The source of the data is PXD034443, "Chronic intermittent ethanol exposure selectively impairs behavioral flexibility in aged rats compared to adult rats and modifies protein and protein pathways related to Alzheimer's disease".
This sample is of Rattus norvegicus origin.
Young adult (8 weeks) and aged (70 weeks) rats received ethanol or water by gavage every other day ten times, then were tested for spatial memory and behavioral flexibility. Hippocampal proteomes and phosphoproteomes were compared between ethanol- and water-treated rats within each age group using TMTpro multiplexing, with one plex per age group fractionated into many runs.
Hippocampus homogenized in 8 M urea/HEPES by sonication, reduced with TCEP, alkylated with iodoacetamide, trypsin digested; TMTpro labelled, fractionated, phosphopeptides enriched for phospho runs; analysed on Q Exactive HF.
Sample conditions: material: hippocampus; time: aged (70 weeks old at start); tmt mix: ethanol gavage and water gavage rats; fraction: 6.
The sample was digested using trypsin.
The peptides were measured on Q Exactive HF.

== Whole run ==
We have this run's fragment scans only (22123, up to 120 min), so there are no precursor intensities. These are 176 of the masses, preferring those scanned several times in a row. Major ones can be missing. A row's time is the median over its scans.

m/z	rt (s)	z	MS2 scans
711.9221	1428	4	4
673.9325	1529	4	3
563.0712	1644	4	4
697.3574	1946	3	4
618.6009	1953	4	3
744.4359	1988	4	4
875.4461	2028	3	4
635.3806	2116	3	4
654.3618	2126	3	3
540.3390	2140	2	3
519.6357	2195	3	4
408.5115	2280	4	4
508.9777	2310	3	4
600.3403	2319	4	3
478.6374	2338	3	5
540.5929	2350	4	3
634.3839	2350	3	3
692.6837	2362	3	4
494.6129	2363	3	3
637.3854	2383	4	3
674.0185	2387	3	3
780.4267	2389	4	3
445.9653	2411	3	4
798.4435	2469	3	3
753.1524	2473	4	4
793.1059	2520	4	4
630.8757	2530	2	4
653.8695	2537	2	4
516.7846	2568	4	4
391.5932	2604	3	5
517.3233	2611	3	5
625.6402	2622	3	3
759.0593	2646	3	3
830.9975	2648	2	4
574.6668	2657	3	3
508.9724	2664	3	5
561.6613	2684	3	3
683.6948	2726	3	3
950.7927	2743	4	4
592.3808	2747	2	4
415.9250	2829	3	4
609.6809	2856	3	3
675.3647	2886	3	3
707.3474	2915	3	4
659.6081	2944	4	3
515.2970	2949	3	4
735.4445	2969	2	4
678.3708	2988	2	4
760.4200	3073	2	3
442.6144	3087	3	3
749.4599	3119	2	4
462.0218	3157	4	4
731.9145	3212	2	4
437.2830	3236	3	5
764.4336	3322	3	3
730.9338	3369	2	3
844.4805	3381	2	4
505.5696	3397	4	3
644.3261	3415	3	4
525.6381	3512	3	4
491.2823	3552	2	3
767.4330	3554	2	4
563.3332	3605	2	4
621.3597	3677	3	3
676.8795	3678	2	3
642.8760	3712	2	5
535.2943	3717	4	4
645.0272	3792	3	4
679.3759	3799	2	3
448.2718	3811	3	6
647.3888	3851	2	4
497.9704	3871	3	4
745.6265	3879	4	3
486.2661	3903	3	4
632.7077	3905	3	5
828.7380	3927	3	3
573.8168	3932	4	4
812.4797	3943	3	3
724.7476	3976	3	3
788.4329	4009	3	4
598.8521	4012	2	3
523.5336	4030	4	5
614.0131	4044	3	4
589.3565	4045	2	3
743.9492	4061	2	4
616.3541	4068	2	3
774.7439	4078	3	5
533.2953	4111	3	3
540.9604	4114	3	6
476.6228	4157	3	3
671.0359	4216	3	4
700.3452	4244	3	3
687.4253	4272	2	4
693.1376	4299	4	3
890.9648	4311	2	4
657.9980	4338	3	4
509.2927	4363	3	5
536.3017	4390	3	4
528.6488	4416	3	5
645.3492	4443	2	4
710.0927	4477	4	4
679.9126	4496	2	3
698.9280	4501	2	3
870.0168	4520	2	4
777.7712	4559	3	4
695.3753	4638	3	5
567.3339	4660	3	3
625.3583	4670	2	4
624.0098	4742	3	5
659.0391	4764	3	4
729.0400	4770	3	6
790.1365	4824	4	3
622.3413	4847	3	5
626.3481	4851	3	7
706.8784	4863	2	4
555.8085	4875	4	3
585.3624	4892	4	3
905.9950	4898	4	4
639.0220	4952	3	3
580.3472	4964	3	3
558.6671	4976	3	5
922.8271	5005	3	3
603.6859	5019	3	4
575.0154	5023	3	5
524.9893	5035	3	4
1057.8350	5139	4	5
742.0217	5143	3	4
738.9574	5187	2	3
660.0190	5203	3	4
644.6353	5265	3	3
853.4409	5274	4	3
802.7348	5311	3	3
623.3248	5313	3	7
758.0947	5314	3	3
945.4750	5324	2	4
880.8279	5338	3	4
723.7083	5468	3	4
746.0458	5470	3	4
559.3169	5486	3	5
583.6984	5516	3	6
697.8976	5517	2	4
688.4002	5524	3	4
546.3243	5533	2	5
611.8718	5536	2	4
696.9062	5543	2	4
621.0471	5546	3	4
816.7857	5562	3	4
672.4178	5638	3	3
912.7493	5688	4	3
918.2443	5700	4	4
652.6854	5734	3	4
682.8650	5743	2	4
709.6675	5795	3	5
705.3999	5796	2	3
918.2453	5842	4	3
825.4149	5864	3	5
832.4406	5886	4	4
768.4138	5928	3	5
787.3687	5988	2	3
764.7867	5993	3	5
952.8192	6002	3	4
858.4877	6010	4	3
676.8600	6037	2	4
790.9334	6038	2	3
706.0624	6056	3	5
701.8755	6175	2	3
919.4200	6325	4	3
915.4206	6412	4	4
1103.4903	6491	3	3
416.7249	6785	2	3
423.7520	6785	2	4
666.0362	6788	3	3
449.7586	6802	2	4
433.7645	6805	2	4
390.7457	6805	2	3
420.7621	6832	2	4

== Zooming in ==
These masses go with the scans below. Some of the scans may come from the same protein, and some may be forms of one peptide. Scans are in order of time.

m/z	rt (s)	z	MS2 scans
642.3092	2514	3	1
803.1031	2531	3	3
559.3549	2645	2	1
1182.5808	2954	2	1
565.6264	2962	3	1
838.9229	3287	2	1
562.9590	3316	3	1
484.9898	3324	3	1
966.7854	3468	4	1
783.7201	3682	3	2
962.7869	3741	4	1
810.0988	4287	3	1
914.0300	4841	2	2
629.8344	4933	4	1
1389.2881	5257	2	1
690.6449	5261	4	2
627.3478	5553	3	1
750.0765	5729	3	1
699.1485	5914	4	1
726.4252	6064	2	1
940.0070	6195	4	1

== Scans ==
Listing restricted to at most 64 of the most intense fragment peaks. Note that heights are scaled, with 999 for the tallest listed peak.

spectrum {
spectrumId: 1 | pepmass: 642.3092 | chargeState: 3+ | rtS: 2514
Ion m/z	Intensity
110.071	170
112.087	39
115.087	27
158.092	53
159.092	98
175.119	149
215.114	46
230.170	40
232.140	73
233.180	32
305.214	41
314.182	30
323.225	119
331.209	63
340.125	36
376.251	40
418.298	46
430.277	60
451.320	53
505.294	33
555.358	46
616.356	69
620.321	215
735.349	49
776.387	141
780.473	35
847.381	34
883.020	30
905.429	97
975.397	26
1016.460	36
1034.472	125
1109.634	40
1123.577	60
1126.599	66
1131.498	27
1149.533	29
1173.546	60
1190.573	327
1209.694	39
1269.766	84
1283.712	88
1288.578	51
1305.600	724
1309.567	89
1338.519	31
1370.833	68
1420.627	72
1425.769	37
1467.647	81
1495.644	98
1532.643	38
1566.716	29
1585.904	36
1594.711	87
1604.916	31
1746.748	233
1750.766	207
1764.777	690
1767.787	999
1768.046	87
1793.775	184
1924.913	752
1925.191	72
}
Ions assigned:
175.119,y1 +R
232.140,y2 +G
331.209,y3 +V
430.277,y4 +V
616.356,y5 +W
776.387,y6 +C[Carbamidomethyl]
905.429,y7 +E
1034.472,y8 +E
1190.573,y9 +R
1305.600,y10 +D
1420.627,y11 +D
376.251,b1 +[TMTpro]-A
505.294,b2 +E
620.321,b3 +D
735.349,b4 +D
1149.533,b7 +REE
1309.567,b8 +C[Carbamidomethyl]
1495.644,b9 +W
1594.711,b10 +V
158.092,y1-NH3
215.114,y2-NH3
314.182,y3-NH3
1016.460,y8-H2O
1173.546,y9-NH3
1288.578,y10-NH3
1532.643,y12-NH3
1467.647,a9
1566.716,a10
1924.913,precursor
112.087,imm R-NH3
159.092,imm W
305.214,tag ion
First choice: [TMTpro]-AEDDREEC[Carbamidomethyl]WVVGR (confidence 99%)
Protein: Valine--tRNA ligase, mitochondrial (Vars2, Q6MG21)

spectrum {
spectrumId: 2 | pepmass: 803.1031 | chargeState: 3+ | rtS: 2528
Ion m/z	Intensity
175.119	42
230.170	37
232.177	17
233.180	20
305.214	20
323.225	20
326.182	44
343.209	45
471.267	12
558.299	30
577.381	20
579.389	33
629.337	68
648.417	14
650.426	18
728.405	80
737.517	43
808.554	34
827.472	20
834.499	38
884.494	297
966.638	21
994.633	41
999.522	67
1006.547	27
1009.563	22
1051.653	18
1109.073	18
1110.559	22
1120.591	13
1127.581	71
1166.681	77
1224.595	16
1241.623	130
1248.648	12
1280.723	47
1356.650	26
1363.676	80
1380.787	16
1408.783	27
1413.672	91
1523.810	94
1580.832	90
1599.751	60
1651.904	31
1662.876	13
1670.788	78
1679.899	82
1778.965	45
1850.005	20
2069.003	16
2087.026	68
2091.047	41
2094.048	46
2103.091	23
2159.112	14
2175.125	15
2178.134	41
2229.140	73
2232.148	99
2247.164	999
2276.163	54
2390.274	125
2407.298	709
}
Ions assigned:
175.119,y1 +R
343.209,y3 +PA
471.267,y4 +Q
558.299,y5 +S
629.337,y6 +A
728.405,y7 +V
827.472,y8 +V
884.494,y9 +G
999.522,y10 +D
1127.581,y11 +Q
1241.623,y12 +N
1356.650,y13 +N[Deamidated]
1413.672,y14 +G
1599.751,y15 +W
1670.788,y16 +A
737.517,b1 +[TMTpro]-K[TMTpro]
808.554,b2 +A
994.633,b3 +W
1051.653,b4 +G
1166.681,b5 +N[Deamidated]
1280.723,b6 +N
1408.783,b7 +Q
1523.810,b8 +D
1580.832,b9 +G
1679.899,b10 +V
1778.965,b11 +V
1850.005,b12 +A
326.182,y3-NH3
1110.559,y11-NH3
1224.595,y12-NH3
1662.876,b10-NH3
966.638,a3
1380.787,a7
1651.904,a10
2407.298,precursor
305.214,tag ion
First choice: [TMTpro]-K[TMTpro]AWGN[Deamidated]NQDGVVASQPAR (confidence 99%)
Protein: Synaptosomal-associated protein 25 (Snap25, P60881)

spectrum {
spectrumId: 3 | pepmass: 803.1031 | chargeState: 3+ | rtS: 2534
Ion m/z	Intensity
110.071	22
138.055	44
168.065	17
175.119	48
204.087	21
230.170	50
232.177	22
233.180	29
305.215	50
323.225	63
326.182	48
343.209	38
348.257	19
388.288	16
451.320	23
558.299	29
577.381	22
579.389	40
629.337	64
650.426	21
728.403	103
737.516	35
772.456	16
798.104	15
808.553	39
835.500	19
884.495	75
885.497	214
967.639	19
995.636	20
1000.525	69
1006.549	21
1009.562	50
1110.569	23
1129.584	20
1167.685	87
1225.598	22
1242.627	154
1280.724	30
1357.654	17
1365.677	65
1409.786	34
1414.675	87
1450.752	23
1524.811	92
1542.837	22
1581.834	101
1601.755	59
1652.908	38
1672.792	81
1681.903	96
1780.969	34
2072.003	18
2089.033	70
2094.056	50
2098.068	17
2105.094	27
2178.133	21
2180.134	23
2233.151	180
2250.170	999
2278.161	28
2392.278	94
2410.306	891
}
Same precursor as scan 2 and at about the same time. A modification may sit on another residue here, which would move the fragments between the two sites. Shared peaks include scan 2's b2, b6, y1, y3, y5, y6, y7 and y9.
Ions assigned:
175.119,y1 +R
343.209,y3 +PA
558.299,y5 +SQ
629.337,y6 +A
728.403,y7 +V
884.495,y9 +GV
737.516,b1 +[TMTpro]-K[TMTpro]
808.553,b2 +A
1280.724,b6
326.182,y3-NH3
305.215,tag ion
First choice: [TMTpro]-K[TMTpro]AWGNN[Deamidated]QDGVVASQPAR (confidence 80%) or [TMTpro]-K[TMTpro]AWGN[Deamidated]NQDGVVASQPAR (confidence 15%)
Protein: Synaptosomal-associated protein 25 (Snap25, P60881)

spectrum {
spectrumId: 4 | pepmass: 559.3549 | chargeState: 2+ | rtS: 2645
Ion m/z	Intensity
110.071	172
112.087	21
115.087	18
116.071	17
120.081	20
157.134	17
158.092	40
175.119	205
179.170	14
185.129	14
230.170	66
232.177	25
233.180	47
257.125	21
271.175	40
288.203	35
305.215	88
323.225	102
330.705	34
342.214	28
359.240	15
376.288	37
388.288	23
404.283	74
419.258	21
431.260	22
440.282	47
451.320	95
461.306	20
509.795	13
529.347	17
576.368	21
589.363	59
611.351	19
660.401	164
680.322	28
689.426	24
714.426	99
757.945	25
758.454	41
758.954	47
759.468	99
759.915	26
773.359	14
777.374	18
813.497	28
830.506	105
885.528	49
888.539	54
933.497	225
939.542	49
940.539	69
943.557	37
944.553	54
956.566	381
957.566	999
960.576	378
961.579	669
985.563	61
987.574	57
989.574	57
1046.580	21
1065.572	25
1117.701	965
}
Ions assigned:
175.119,y1 +R
288.203,y2 +L
359.240,y3 +A
529.347,y5 +AV
714.426,y7 +GQ
404.283,b1 +[TMTpro]-V
461.306,b2 +G
589.363,b3 +Q
660.401,b4 +A
759.468,b5 +V
830.506,b6 +A
158.092,y1-NH3
271.175,y2-NH3
342.214,y3-NH3
376.288,a1
1117.701,precursor
112.087,imm R-NH3
305.215,tag ion
First choice: [TMTpro]-VGQAVALR (confidence 99%)
Protein: C-terminal-binding protein 1 (Ctbp1, Q9Z2F5)

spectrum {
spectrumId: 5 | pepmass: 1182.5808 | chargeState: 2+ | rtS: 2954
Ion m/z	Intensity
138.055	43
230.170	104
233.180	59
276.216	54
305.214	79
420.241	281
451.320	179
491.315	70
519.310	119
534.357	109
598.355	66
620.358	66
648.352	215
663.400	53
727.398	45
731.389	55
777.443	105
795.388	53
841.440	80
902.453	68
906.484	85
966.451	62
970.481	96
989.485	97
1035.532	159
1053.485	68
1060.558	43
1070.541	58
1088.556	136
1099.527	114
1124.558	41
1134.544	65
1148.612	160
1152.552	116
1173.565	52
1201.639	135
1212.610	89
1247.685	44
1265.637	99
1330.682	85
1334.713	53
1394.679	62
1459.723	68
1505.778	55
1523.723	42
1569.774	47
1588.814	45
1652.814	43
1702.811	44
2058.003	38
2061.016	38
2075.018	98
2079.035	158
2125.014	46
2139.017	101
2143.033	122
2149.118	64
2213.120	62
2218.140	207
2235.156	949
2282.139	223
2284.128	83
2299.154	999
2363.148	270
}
Ions assigned:
451.320,y1 +K[TMTpro]
598.355,y2 +M[Oxidation]
727.398,y3 +E
841.440,y4 +N
970.481,y5 +E
1099.527,y6 +E
1212.610,y7 +I
1569.774,y11
420.241,b1 +[TMTpro]-D
519.310,b2 +V
648.352,b3 +E
795.388,b4 +M[Oxidation]
966.451,b6 +GN
1053.485,b7 +S
1152.552,b8 +V
1265.637,b9 +I
1394.679,b10 +E
1523.723,b11 +E
534.357,y2-CH4SO
663.400,y3-CH4SO
777.443,y4-CH4SO
906.484,y5-CH4SO
1035.532,y6-CH4SO
1148.612,y7-CH4SO
1247.685,y8-CH4SO
1334.713,y9-CH4SO
1505.778,y11-CH4SO
1652.814,y12-CH4SO
731.389,b4-CH4SO
902.453,b6-CH4SO
989.485,b7-CH4SO
1088.556,b8-CH4SO
1134.544,b8-H2O
1201.639,b9-CH4SO
1330.682,b10-CH4SO
1459.723,b11-CH4SO
1702.811,b13-CH4SO
491.315,a2
620.358,a3
1124.558,a8
1173.565,precursor-H2O++
305.214,tag ion
First choice: [TMTpro]-DVEM[Oxidation]GNSVIEENEM[Oxidation]K[TMTpro] (confidence 99%)
Protein: Excitatory amino acid transporter 1 (Slc1a3, P24942)

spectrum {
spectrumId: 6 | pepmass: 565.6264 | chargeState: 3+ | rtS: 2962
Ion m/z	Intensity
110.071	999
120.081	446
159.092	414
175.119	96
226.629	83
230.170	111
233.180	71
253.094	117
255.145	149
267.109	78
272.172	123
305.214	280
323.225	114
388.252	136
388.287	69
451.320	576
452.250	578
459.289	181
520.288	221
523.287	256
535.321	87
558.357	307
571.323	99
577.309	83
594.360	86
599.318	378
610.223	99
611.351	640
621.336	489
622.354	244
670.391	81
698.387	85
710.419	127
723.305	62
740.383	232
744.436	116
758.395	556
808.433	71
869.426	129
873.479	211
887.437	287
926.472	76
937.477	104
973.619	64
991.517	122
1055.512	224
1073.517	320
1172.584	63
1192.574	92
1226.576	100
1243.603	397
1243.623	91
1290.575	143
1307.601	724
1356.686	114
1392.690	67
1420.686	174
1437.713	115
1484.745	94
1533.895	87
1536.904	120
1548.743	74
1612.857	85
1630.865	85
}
Ions assigned:
175.119,y1 +R
272.172,y2 +P
520.288,y4 +FT
621.336,y5 +T
758.395,y6 +H
887.437,y7 +E
1073.517,y8 +W
1172.584,y9 +V
1243.623,y10 +A
452.250,b1 +[TMTpro]-M[Oxidation]
523.287,b2 +A
622.354,b3 +V
808.433,b4 +W
937.477,b5 +E
255.145,y2-NH3
740.383,y6-H2O
869.426,y7-H2O
1055.512,y8-H2O
459.289,b2-CH4SO
558.357,b3-CH4SO
744.436,b4-CH4SO
873.479,b5-CH4SO
594.360,a3
267.109,internal EH
110.071,imm H
120.081,imm F
159.092,imm W
305.214,tag ion
First choice: [TMTpro]-M[Oxidation]AVWEHTFTPR (confidence 99%)
Protein: Nck-associated protein 1 (Nckap1, P55161)

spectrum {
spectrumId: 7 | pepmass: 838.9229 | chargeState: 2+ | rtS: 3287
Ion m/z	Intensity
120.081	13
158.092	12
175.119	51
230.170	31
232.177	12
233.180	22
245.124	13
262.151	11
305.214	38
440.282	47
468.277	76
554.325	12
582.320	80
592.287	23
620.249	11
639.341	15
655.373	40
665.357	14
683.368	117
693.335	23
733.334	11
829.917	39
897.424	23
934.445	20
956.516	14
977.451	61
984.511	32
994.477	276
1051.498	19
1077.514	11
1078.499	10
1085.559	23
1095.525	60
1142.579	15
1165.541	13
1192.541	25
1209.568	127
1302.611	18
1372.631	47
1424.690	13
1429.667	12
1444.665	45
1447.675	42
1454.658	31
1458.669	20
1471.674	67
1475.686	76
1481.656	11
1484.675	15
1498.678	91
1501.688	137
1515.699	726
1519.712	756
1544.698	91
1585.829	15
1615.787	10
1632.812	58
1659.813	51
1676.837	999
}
Ions assigned:
175.119,y1 +R
262.151,y2 +S
592.287,y5 +GC[Carbamidomethyl]L
693.335,y6 +T
897.424,y8 +GF
994.477,y9 +P
1095.525,y10 +T
1209.568,y11 +N
468.277,b1 +[TMTpro]-Y
582.320,b2 +N
683.368,b3 +T
984.511,b6 +PGF
1085.559,b7 +T
1142.579,b8 +G
1302.611,b9 +C[Carbamidomethyl]
158.092,y1-NH3
245.124,y2-NH3
977.451,y9-NH3
1077.514,y10-H2O
1078.499,y10-NH3
1192.541,y11-NH3
665.357,b3-H2O
440.282,a1
554.325,a2
655.373,a3
956.516,a6
829.917,precursor-H2O++
1676.837,precursor
620.249,internal PGFTGC[Carbamidomethyl]
120.081,imm F
305.214,tag ion
First choice: [TMTpro]-YNTPGFTGC[Carbamidomethyl]LSR (confidence 99%)
Protein: Contactin associated protein 2 (Cntnap2, A0A8I6GH02)

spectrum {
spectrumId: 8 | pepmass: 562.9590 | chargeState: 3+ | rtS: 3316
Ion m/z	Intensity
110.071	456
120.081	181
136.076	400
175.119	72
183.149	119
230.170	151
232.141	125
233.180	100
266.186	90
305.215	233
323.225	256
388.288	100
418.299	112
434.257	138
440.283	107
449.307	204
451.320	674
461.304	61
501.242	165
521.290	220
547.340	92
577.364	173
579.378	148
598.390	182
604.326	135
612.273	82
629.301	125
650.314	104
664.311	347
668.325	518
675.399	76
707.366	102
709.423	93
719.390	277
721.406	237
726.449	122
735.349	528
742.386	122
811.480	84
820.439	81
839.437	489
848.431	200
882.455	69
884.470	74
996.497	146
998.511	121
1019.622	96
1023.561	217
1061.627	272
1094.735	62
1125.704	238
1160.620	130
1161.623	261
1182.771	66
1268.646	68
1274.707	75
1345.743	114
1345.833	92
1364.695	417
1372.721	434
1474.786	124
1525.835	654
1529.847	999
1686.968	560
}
Ions assigned:
175.119,y1 +R
232.141,y2 +G
501.242,y5 +GPD
629.301,y6 +Q
742.386,y7 +L
839.437,y8 +P
1023.561,y10 +AL
664.311,b3 +[TMTpro]-DED
735.349,b4 +A
848.431,b5 +L
612.273,y6-NH3
521.290,a2
820.439,a5
305.215,tag ion
First choice: [TMTpro]-DEDALPLQGPDGR (confidence 98%)
Protein: Receptor expression-enhancing protein (Reep2, A0A0G2K1L5)

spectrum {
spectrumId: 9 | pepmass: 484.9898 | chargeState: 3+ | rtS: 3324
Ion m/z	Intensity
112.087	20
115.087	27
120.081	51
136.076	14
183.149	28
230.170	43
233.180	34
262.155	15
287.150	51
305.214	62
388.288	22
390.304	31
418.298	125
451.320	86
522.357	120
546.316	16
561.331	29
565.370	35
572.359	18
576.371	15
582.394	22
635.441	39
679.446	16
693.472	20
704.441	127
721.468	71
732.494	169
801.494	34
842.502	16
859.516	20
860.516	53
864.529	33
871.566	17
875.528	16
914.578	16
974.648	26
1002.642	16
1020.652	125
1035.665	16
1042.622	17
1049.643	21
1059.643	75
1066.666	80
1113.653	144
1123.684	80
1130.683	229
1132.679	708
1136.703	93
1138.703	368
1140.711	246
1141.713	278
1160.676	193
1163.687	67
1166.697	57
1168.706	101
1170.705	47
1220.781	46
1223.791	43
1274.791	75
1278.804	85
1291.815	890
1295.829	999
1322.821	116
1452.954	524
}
Ions assigned:
451.320,y1 +K[TMTpro]
522.357,y2 +A
635.441,y3 +L
732.494,y4 +P
1035.665,y6 +FR
418.298,b1 +[TMTpro]-I
565.370,b2 +F
721.468,b3 +R
1002.642,b6 +PLA
871.566,y5-NH3
704.441,b3-NH3
801.494,b4-NH3
914.578,b5-NH3
390.304,a1
693.472,a3
974.648,a6
1452.954,precursor
112.087,imm R-NH3
120.081,imm F
305.214,tag ion
First choice: [TMTpro]-IFRPLAK[TMTpro] (confidence 90%)
Protein: Growth differentiation factor 1 (Cers1, Q1HL14)

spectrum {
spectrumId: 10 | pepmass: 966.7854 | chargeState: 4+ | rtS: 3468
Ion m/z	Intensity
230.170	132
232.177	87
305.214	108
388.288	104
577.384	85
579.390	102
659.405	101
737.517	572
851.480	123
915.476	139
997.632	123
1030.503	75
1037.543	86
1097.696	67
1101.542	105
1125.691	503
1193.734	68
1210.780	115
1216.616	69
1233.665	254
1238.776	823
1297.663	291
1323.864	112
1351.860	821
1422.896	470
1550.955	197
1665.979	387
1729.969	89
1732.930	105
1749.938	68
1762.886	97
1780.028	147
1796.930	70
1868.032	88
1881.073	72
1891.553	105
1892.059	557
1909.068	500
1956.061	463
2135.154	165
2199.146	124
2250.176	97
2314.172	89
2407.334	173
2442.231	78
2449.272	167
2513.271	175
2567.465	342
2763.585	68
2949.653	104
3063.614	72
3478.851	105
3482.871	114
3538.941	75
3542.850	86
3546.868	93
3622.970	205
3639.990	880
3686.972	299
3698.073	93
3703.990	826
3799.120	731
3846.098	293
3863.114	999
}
Ions assigned:
915.476,y5
1030.503,y6 +D
1101.542,y7 +A
1297.663,y9 +PV
1729.969,y10 +K[TMTpro]
1956.061,y12 +PE
2199.146,y14 +NE
2314.172,y15 +D
2442.231,y16 +Q
2513.271,y17 +A
737.517,b1 +[TMTpro]-K[TMTpro]
997.632,b3 +PY
1125.691,b4 +Q
1238.776,b5 +L
1351.860,b6 +I
1422.896,b7 +A
1550.955,b8 +Q
1665.979,b9 +D
1780.028,b10 +N
1909.068,b11 +E
2135.154,b13 +PE
2567.465,b14 +K[TMTpro]
2763.585,b16 +PV
2949.653,b18 +AD
851.480,y5-CH4SO
1037.543,y7-CH4SO
1233.665,y9-CH4SO
1892.059,y12-CH4SO
2250.176,y15-CH4SO
2449.272,y17-CH4SO
3063.614,y22-CH4SO
1097.696,a4
1210.780,a5
1323.864,a6
1881.073,a11
659.405,internal PEK[TMTpro]
305.214,tag ion
First choice: [TMTpro]-K[TMTpro]PYQLIAQDNEPEK[TMTpro]PVADSETK[TMTpro]M[Oxidation] (confidence 99%)
Protein: Excitatory amino acid transporter 1 (Slc1a3, P24942)

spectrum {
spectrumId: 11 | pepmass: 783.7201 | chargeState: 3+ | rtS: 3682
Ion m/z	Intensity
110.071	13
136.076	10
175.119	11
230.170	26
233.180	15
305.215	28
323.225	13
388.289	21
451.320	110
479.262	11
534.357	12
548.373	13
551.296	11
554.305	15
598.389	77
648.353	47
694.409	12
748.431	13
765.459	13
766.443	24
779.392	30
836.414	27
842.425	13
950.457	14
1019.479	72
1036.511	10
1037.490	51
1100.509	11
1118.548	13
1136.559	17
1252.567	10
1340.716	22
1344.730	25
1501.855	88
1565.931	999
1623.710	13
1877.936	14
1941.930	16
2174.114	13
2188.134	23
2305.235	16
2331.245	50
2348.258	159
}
Ions assigned:
451.320,y1 +K[TMTpro]
842.425,y4 +N[Deamidated]EM[Oxidation]
1100.509,y6 +EE
648.353,b3 +[TMTpro]-DVE
779.392,b4 +M
836.414,b5 +G
950.457,b6 +N
1037.490,b7 +S
1136.559,b8 +V
534.357,y2-CH4SO
1036.511,y6-CH4SO
1019.479,b7-H2O
1118.548,b8-H2O
305.215,tag ion
First choice: [TMTpro]-DVEMGNSVIEEN[Deamidated]EM[Oxidation]K[TMTpro] (confidence 95%)
Protein: Excitatory amino acid transporter 1 (Slc1a3, P24942)

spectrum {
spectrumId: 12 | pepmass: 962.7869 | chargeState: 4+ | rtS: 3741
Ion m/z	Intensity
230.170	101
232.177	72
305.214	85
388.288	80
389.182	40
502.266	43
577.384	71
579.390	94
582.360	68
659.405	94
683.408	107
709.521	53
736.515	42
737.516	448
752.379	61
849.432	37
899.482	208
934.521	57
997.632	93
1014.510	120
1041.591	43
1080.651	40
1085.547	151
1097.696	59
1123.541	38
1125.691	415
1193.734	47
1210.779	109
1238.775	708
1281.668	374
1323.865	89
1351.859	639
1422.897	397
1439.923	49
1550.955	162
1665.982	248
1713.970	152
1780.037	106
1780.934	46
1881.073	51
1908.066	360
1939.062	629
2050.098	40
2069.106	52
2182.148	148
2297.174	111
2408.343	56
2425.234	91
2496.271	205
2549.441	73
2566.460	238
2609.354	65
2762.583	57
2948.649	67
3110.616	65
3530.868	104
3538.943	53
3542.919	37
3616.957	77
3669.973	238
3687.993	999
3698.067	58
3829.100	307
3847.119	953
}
Relative to scan 10, the neutral mass is about 15.99 Da lighter. Shared peaks include scan 10's b3, b4, b5, b6, b7, b8, b9 and b10. Moved by the same mass: that scan's y5 to 899.482, y6 to 1014.510, y7 to 1085.547, y9 to 1281.668, y10 to 1713.970.
Ions assigned:
582.360,y2 +K[TMTpro]M
683.408,y3 +T
899.482,y5 +SE
1014.510,y6 +D
1085.547,y7 +A
1281.668,y9 +PV
1713.970,y10 +K[TMTpro]
2069.106,y13 +EPE
737.516,b1 +[TMTpro]-K[TMTpro]
997.632,b3 +PY
1125.691,b4 +Q
1238.775,b5 +L
1351.859,b6 +I
1422.897,b7 +A
1550.955,b8 +Q
1665.982,b9 +D
1780.037,b10 +N
2549.441,b14-H2O
709.521,a1
1097.696,a4
1210.779,a5
1323.865,a6
389.182,internal PYQ
502.266,internal PYQL
659.405,internal PEK[TMTpro]
305.214,tag ion
First choice: [TMTpro]-K[TMTpro]PYQLIAQDNEPEK[TMTpro]PVADSETK[TMTpro]M (confidence 99%)
Protein: Excitatory amino acid transporter 1 (Slc1a3, P24942)

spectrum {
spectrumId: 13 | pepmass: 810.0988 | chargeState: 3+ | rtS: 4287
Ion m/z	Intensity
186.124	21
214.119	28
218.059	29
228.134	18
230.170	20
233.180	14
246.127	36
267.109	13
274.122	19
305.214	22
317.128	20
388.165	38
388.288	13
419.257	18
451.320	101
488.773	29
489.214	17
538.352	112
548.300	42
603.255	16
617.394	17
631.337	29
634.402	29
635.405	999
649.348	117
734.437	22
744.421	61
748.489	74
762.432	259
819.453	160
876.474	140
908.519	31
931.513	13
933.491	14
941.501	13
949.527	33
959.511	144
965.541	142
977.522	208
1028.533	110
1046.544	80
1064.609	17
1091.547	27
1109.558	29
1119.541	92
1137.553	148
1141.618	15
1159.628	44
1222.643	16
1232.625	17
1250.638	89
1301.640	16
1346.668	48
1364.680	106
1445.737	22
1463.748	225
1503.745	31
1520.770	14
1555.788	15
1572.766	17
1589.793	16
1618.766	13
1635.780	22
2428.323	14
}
Ions assigned:
451.320,y1 +K[TMTpro]
538.352,y2 +S
635.405,y3 +P
748.489,y4 +I
908.519,y5 +C[Carbamidomethyl]
965.541,y6 +G
1064.609,y7 +V
419.257,b1 +[TMTpro]-N
548.300,b2 +E
649.348,b3 +T
762.432,b4 +L
819.453,b5 +G
876.474,b6 +G
977.522,b7 +T
1137.553,b8 +C[Carbamidomethyl]
1250.638,b9 +L
1364.680,b10 +N
1463.748,b11 +V
1520.770,b12 +G
617.394,y3-H2O
631.337,b3-H2O
744.421,b4-H2O
959.511,b7-H2O
1119.541,b8-H2O
1232.625,b9-H2O
1346.668,b10-H2O
1445.737,b11-H2O
1503.745,b12-NH3
734.437,a4
949.527,a7
1109.558,a8
1222.643,a9
186.124,internal NV-CO
214.119,internal NV
218.059,internal GC[Carbamidomethyl]
228.134,internal LN
246.127,internal C[Carbamidomethyl]L-CO
274.122,internal C[Carbamidomethyl]L
317.128,internal VGC[Carbamidomethyl]
388.165,internal C[Carbamidomethyl]LN
489.214,internal TC[Carbamidomethyl]LN
305.214,tag ion
First choice: [TMTpro]-NETLGGTC[Carbamidomethyl]LNVGC[Carbamidomethyl]IPSK[TMTpro] (confidence 99%)
Protein: Dihydrolipoyl dehydrogenase, mitochondrial (Dld, Q6P6R2)

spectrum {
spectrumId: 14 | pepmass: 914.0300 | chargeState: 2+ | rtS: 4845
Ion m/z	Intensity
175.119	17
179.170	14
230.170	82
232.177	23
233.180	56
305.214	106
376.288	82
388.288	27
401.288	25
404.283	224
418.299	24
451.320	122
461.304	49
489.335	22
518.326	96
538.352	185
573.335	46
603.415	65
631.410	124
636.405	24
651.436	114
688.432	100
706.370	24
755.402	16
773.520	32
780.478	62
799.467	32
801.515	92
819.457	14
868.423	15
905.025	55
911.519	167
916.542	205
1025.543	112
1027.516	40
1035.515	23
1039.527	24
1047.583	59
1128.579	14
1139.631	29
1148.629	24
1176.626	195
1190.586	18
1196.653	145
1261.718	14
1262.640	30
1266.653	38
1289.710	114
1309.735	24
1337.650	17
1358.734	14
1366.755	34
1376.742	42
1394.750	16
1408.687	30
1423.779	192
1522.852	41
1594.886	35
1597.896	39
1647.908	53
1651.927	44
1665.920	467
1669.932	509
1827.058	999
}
Ions assigned:
451.320,y1 +K[TMTpro]
538.352,y2 +S
651.436,y3 +I
780.478,y4 +E
911.519,y5 +M
1139.631,y7 +ID
1196.653,y8 +G
1309.735,y9 +I
1366.755,y10 +G
1423.779,y11 +G
404.283,b1 +[TMTpro]-V
461.304,b2 +G
518.326,b3 +G
631.410,b4 +I
688.432,b5 +G
801.515,b6 +I
916.542,b7 +D
1047.583,b8 +M
1176.626,b9 +E
1289.710,b10 +I
1376.742,b11 +S
1358.734,b11-H2O
376.288,a1
603.415,a4
773.520,a6
1148.629,a9
1261.718,a10
905.025,precursor-H2O++
1827.058,precursor
305.214,tag ion
First choice: [TMTpro]-VGGIGIDMEISK[TMTpro] (confidence 99%)
Protein: Dihydrolipoyl dehydrogenase, mitochondrial (Dld, Q6P6R2)

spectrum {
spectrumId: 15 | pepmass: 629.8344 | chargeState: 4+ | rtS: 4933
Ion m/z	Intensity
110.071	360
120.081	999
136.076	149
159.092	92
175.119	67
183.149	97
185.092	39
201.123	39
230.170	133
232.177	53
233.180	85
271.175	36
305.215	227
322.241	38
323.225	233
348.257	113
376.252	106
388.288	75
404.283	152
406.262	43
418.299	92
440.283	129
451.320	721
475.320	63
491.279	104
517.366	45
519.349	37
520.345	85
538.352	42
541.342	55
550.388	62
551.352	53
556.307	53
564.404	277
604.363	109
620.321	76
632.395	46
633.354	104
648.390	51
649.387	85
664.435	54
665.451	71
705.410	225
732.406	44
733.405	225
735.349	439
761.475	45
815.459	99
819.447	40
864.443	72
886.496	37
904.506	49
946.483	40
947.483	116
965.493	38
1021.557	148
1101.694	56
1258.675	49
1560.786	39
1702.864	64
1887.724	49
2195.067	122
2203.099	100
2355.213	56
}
Ions assigned:
451.320,y1 +K[TMTpro]
564.404,y2 +L
376.252,b1 +[TMTpro]-A
491.279,b2 +D
620.321,b3 +E
735.349,b4 +D
348.257,a1
110.071,imm H
120.081,imm F
305.215,tag ion
First choice: [TMTpro]-ADEDPIMGFHQM[Oxidation]FLLK[TMTpro] (confidence 60%) or [TMTpro]-ADEDPIM[Oxidation]GFHQMFLLK[TMTpro] (confidence 30%)
Protein: Nuclear transport factor 2 (Nutf2, P61972)

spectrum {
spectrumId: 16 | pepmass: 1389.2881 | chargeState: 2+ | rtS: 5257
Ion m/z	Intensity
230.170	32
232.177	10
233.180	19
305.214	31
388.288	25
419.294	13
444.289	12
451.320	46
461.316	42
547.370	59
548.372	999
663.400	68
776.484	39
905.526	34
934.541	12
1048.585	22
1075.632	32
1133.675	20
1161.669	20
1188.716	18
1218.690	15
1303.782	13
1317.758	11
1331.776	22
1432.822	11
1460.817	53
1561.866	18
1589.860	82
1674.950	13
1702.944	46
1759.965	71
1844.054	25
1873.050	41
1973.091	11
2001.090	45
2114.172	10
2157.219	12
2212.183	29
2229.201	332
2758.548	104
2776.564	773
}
Ions assigned:
451.320,y1 +K[TMTpro]
548.372,y2 +P
663.400,y3 +D
776.484,y4 +L
905.526,y5 +E
1075.632,y7 +GI
1188.716,y8 +L
1317.758,y9 +E
461.316,b1 +[TMTpro]-R
934.541,b5
1048.585,b6 +N
1161.669,b7 +L
1218.690,b8 +G
1331.776,b9 +L
1460.817,b10 +E
1589.860,b11 +E
1702.944,b12 +L
1759.965,b13 +G
1873.050,b14 +I
2212.183,b17-H2O
1133.675,a7
1303.782,a9
1432.822,a10
1561.866,a11
1674.950,a12
305.214,tag ion
First choice: [TMTpro]-RPFTQNLGLEELGIELDPK[TMTpro] (confidence 99%)
Protein: Dihydrolipoyl dehydrogenase, mitochondrial (Dld, Q6P6R2)

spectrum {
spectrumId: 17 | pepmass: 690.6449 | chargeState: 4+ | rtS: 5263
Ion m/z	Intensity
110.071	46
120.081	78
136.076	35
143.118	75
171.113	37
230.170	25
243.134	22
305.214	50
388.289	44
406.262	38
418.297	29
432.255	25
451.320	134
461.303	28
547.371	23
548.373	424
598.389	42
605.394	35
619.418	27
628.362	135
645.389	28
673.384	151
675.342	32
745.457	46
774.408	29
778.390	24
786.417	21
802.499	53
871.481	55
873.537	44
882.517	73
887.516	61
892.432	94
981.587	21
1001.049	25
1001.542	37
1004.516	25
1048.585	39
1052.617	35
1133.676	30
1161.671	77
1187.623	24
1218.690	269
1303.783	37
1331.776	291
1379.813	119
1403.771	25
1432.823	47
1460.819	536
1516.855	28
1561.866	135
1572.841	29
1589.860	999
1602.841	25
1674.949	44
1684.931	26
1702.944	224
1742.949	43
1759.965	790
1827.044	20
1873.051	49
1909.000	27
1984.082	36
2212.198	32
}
Against scan 16, the neutral mass is about 18.01 Da lighter. Recurring here: scan 16's b9, b10, b11, b12, b13, b14, y1 and y2. Shifted by that mass: that scan's y3 to 645.389, y5 to 887.516.
Ions assigned:
451.320,y1 +K[TMTpro]
548.373,y2 +P
645.389,y3 +D[Dehydrated]
887.516,y5 +EL
1048.585,b6
1161.671,b7 +L
1218.690,b8 +G
1331.776,b9 +L
1460.819,b10 +E
1589.860,b11 +E
1702.944,b12 +L
1759.965,b13 +G
1873.051,b14 +I
1001.542,b15++ +E
2212.198,b17 +LD[Dehydrated]
628.362,y3-NH3
1572.841,b11-NH3
1684.931,b12-H2O
1742.949,b13-NH3
871.481,b13-H2O++
1984.082,b15-H2O
1133.676,a7
1303.783,a9
1432.823,a10
1561.866,a11
1674.949,a12
143.118,internal LG-CO
171.113,internal LG
243.134,internal LE
120.081,imm F
305.214,tag ion
First choice: [TMTpro]-RPFTQNLGLEELGIELD[Dehydrated]PK[TMTpro] (confidence 85%)
Protein: Dihydrolipoyl dehydrogenase, mitochondrial (Dld, Q6P6R2)

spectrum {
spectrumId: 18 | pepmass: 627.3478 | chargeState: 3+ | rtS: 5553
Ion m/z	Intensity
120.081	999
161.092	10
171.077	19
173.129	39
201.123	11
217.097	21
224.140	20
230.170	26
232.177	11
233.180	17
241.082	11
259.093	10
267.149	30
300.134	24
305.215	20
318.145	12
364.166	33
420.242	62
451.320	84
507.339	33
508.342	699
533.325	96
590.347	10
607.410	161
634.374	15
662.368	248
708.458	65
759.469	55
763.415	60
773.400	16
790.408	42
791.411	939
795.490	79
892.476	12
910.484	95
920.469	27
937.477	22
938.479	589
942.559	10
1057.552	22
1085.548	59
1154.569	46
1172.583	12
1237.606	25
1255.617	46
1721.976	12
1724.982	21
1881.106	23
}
Ions assigned:
451.320,y1 +K[TMTpro]
508.342,y2 +G
607.410,y3 +V
708.458,y4 +T
795.490,y5 +S
942.559,y6 +F
420.242,b1 +[TMTpro]-D
533.325,b2 +L
662.368,b3 +E
791.411,b4 +E
938.479,b5 +F
1085.548,b6 +F
1172.583,b7 +S
773.400,b4-H2O
920.469,b5-H2O
1154.569,b7-H2O
1255.617,b8-H2O
634.374,a3
763.415,a4
910.484,a5
1057.552,a6
173.129,internal TV-CO
201.123,internal TV
241.082,internal EE-H2O
259.093,internal EE
120.081,imm F
305.215,tag ion
First choice: [TMTpro]-DLEEFFSTVGK[TMTpro] (confidence 99%)
Protein: RNA-binding protein 39 (Rbm39, Q5BJP4)

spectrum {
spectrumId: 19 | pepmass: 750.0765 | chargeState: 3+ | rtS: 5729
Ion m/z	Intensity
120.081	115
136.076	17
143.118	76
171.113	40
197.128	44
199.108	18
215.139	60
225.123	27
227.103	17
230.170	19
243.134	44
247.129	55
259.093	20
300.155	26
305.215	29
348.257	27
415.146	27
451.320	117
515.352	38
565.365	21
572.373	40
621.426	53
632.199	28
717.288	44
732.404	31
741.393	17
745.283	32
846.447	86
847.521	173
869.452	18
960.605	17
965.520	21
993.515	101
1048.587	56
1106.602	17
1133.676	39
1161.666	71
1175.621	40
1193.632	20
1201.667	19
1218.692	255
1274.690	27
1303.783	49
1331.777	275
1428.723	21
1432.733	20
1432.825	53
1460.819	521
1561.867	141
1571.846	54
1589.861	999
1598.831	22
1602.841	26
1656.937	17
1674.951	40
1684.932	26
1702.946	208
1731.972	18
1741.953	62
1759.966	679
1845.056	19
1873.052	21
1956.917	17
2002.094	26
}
Against scan 16, the neutral mass is about 529.35 Da lighter. The peaks in common include that scan's b7, b8, b9, b10, b11, b12, b13 and b14. Moved by the same mass: that scan's y4 to 247.129 (y2 here).
Ions assigned:
247.129,y2 +LD
1048.587,b6
1161.666,b7 +L
1218.692,b8 +G
1331.777,b9 +L
1460.819,b10 +E
1589.861,b11 +E
1702.946,b12 +L
1759.966,b13 +G
1873.052,b14 +I
2002.094,b15 +E
1201.667,b8-NH3
1571.846,b11-H2O
1684.932,b12-H2O
1741.953,b13-H2O
1133.676,a7
1303.783,a9
1432.825,a10
1561.867,a11
1674.951,a12
1731.972,a13
1845.056,a14
143.118,internal LG-CO
171.113,internal LG
215.139,internal LE-CO
225.123,internal LE-H2O
243.134,internal LE
259.093,internal EE
300.155,internal GLE
120.081,imm F
305.215,tag ion
First choice: [TMTpro]-RPFTQNLGLEELGIELD (confidence 99%)
Protein: Dihydrolipoyl dehydrogenase, mitochondrial (Dld, Q6P6R2)

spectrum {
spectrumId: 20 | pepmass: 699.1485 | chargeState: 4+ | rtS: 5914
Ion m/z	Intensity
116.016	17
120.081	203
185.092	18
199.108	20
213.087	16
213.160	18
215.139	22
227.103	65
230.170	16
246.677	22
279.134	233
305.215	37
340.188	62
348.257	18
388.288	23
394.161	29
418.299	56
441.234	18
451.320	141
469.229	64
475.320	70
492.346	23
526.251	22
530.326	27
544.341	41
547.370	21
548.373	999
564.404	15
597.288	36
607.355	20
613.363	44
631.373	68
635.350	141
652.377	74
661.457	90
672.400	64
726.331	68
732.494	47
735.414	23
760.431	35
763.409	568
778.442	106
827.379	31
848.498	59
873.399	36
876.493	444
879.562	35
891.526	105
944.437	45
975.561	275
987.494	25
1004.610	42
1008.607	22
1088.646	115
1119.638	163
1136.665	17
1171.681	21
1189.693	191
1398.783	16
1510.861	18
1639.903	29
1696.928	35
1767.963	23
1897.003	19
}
Ions assigned:
451.320,y1 +K[TMTpro]
548.373,y2 +P
661.457,y3 +L
732.494,y4 +A
879.562,y5 +F
1008.607,y6 +E
1136.665,y8 +GA
418.299,b1 +[TMTpro]-L
475.320,b2 +G
635.350,b3 +C[Carbamidomethyl]
763.409,b4 +Q
876.493,b5 +I
975.561,b6 +V
1088.646,b7 +L
1189.693,b8 +T
1119.638,y8-NH3
1171.681,b8-H2O
1510.861,b11-H2O
1639.903,b12-H2O
1696.928,b13-H2O
1767.963,b14-H2O
1897.003,b15-H2O
607.355,a3
735.414,a4
848.498,a5
199.108,internal TP
213.160,internal IV
215.139,internal LT
227.103,internal PE
340.188,internal PEL
441.234,internal LTPE
469.229,internal PELE
526.251,internal PELEG
597.288,internal PELEGA
120.081,imm F
305.215,tag ion
First choice: [TMTpro]-LGC[Carbamidomethyl]QIVLTPELEGAEFALPK[TMTpro] (confidence 99%)
Protein: Ferredoxin-2, mitochondrial (Fdx2, A6JNN6)

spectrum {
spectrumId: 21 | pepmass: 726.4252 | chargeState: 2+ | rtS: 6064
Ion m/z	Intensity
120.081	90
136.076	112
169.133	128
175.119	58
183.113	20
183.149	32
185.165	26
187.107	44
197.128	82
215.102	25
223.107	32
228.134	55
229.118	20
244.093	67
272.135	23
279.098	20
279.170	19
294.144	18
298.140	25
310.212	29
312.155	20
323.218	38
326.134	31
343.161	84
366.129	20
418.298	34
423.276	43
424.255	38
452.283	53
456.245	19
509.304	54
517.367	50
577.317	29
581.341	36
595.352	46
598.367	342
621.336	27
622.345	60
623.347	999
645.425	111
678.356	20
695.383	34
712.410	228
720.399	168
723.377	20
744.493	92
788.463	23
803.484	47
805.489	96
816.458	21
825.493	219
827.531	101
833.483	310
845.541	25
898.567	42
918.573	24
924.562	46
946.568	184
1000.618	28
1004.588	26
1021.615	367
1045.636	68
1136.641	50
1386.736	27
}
Ions assigned:
279.170,y2 +FL
418.298,b1 +[TMTpro]-I
517.367,b2 +V
645.425,b3 +Q
744.493,b4 +V
845.541,b5 +T
827.531,b5-H2O
898.567,b6-H2O
120.081,imm F
First choice: [TMTpro]-IVQVTAADAFL (confidence 85%)
Protein: Excitatory amino acid transporter 1 (Slc1a3, P24942)

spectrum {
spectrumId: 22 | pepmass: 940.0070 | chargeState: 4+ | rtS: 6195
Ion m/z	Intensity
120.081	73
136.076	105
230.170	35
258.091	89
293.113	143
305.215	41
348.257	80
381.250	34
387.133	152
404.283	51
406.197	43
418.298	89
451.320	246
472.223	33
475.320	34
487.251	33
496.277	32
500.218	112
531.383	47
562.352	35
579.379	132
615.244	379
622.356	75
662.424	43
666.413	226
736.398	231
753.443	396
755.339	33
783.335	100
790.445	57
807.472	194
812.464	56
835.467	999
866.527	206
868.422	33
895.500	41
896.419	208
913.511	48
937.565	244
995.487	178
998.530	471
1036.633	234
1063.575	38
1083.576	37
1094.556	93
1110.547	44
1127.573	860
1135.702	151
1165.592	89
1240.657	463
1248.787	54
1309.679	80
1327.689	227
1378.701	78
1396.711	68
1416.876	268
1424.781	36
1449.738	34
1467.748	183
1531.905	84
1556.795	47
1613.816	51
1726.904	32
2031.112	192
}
Ions assigned:
451.320,y1 +K[TMTpro]
579.379,y2 +Q
666.413,y3 +S
753.443,y4 +S
866.527,y5 +L
937.565,y6 +A
1036.633,y7 +V
1135.702,y8 +V
1248.787,y9 +L
1416.876,y11 +PA
1531.905,y12 +D
2031.112,y16
404.283,b1 +[TMTpro]-V
475.320,b2 +A
622.356,b3 +M[Oxidation]
736.398,b4 +N
835.467,b5 +V
998.530,b6 +Y
1127.573,b7 +E
1240.657,b8 +L
1327.689,b9 +S
1556.795,b12 +SAA
1613.816,b13 +G
1726.904,b14 +L
562.352,y2-NH3
1063.575,b7-CH4SO
1110.547,b7-NH3
1309.679,b9-H2O
1396.711,b10-H2O
1467.748,b11-H2O
807.472,a5
258.091,internal PC[Carbamidomethyl]
293.113,internal YE
381.250,internal PALV
387.133,internal PC[Carbamidomethyl]E
406.197,internal YEL
500.218,internal LPC[Carbamidomethyl]E
615.244,internal PC[Carbamidomethyl]EID
136.076,imm Y
305.215,tag ion
First choice: [TMTpro]-VAM[Oxidation]NVYELSSAAGLPC[Carbamidomethyl]EIDPALVVALSSQK[TMTpro] (confidence 99%)
Protein: Nck-associated protein 1 (Nckap1, P55161)

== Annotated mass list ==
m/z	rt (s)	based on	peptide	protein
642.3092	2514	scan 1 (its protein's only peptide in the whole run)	[TMTpro]-AEDDREEC[Carbamidomethyl]WVVGR	Vars2 (rests on one peptide)
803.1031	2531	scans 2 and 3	[TMTpro]-K[TMTpro]AWGN[Deamidated]NQDGVVASQPAR	Snap25
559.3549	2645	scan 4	[TMTpro]-VGQAVALR	Ctbp1
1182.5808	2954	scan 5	[TMTpro]-DVEM[Oxidation]GNSVIEENEM[Oxidation]K[TMTpro]	Slc1a3
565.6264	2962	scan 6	[TMTpro]-M[Oxidation]AVWEHTFTPR	Nckap1
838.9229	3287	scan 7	[TMTpro]-YNTPGFTGC[Carbamidomethyl]LSR	Cntnap2
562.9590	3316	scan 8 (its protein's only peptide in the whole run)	[TMTpro]-DEDALPLQGPDGR	Reep2 (rests on one peptide)
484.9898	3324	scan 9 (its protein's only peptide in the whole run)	[TMTpro]-IFRPLAK[TMTpro]	Cers1 (rests on one peptide)
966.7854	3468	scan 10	[TMTpro]-K[TMTpro]PYQLIAQDNEPEK[TMTpro]PVADSETK[TMTpro]M[Oxidation]	Slc1a3
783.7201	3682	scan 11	[TMTpro]-DVEMGNSVIEEN[Deamidated]EM[Oxidation]K[TMTpro]	Slc1a3
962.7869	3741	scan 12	[TMTpro]-K[TMTpro]PYQLIAQDNEPEK[TMTpro]PVADSETK[TMTpro]M	Slc1a3
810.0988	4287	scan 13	[TMTpro]-NETLGGTC[Carbamidomethyl]LNVGC[Carbamidomethyl]IPSK[TMTpro]	Dld
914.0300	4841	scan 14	[TMTpro]-VGGIGIDMEISK[TMTpro]	Dld
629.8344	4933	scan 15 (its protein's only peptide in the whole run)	[TMTpro]-ADEDPIMGFHQM[Oxidation]FLLK[TMTpro] (site uncertain)	Nutf2 (rests on one peptide)
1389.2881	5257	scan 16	[TMTpro]-RPFTQNLGLEELGIELDPK[TMTpro]	Dld
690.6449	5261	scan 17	[TMTpro]-RPFTQNLGLEELGIELD[Dehydrated]PK[TMTpro]	Dld
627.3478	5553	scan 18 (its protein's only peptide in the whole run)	[TMTpro]-DLEEFFSTVGK[TMTpro]	Rbm39 (rests on one peptide)
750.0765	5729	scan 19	[TMTpro]-RPFTQNLGLEELGIELD	Dld
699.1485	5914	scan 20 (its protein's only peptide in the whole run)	[TMTpro]-LGC[Carbamidomethyl]QIVLTPELEGAEFALPK[TMTpro]	Fdx2 (rests on one peptide)
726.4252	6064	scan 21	[TMTpro]-IVQVTAADAFL	Slc1a3
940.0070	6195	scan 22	[TMTpro]-VAM[Oxidation]NVYELSSAAGLPC[Carbamidomethyl]EIDPALVVALSSQK[TMTpro]	Nckap1

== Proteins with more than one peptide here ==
- Scans 5, 10, 11, 12 and 21: 3 peptides of Excitatory amino acid transporter 1 (Slc1a3, P24942). These scans cover residues 161-171 and 506-543 of its 543 residues.
- Scans 6 and 22: 2 peptides of Nck-associated protein 1 (Nckap1, P55161). These scans cover residues 695-705 and 954-983 of its 1128 residues.
- Scans 13, 14, 16, 17 and 19: 4 peptides of Dihydrolipoyl dehydrogenase, mitochondrial (Dld, Q6P6R2). These scans cover residues 73-89, 248-259 and 316-334 of its 509 residues.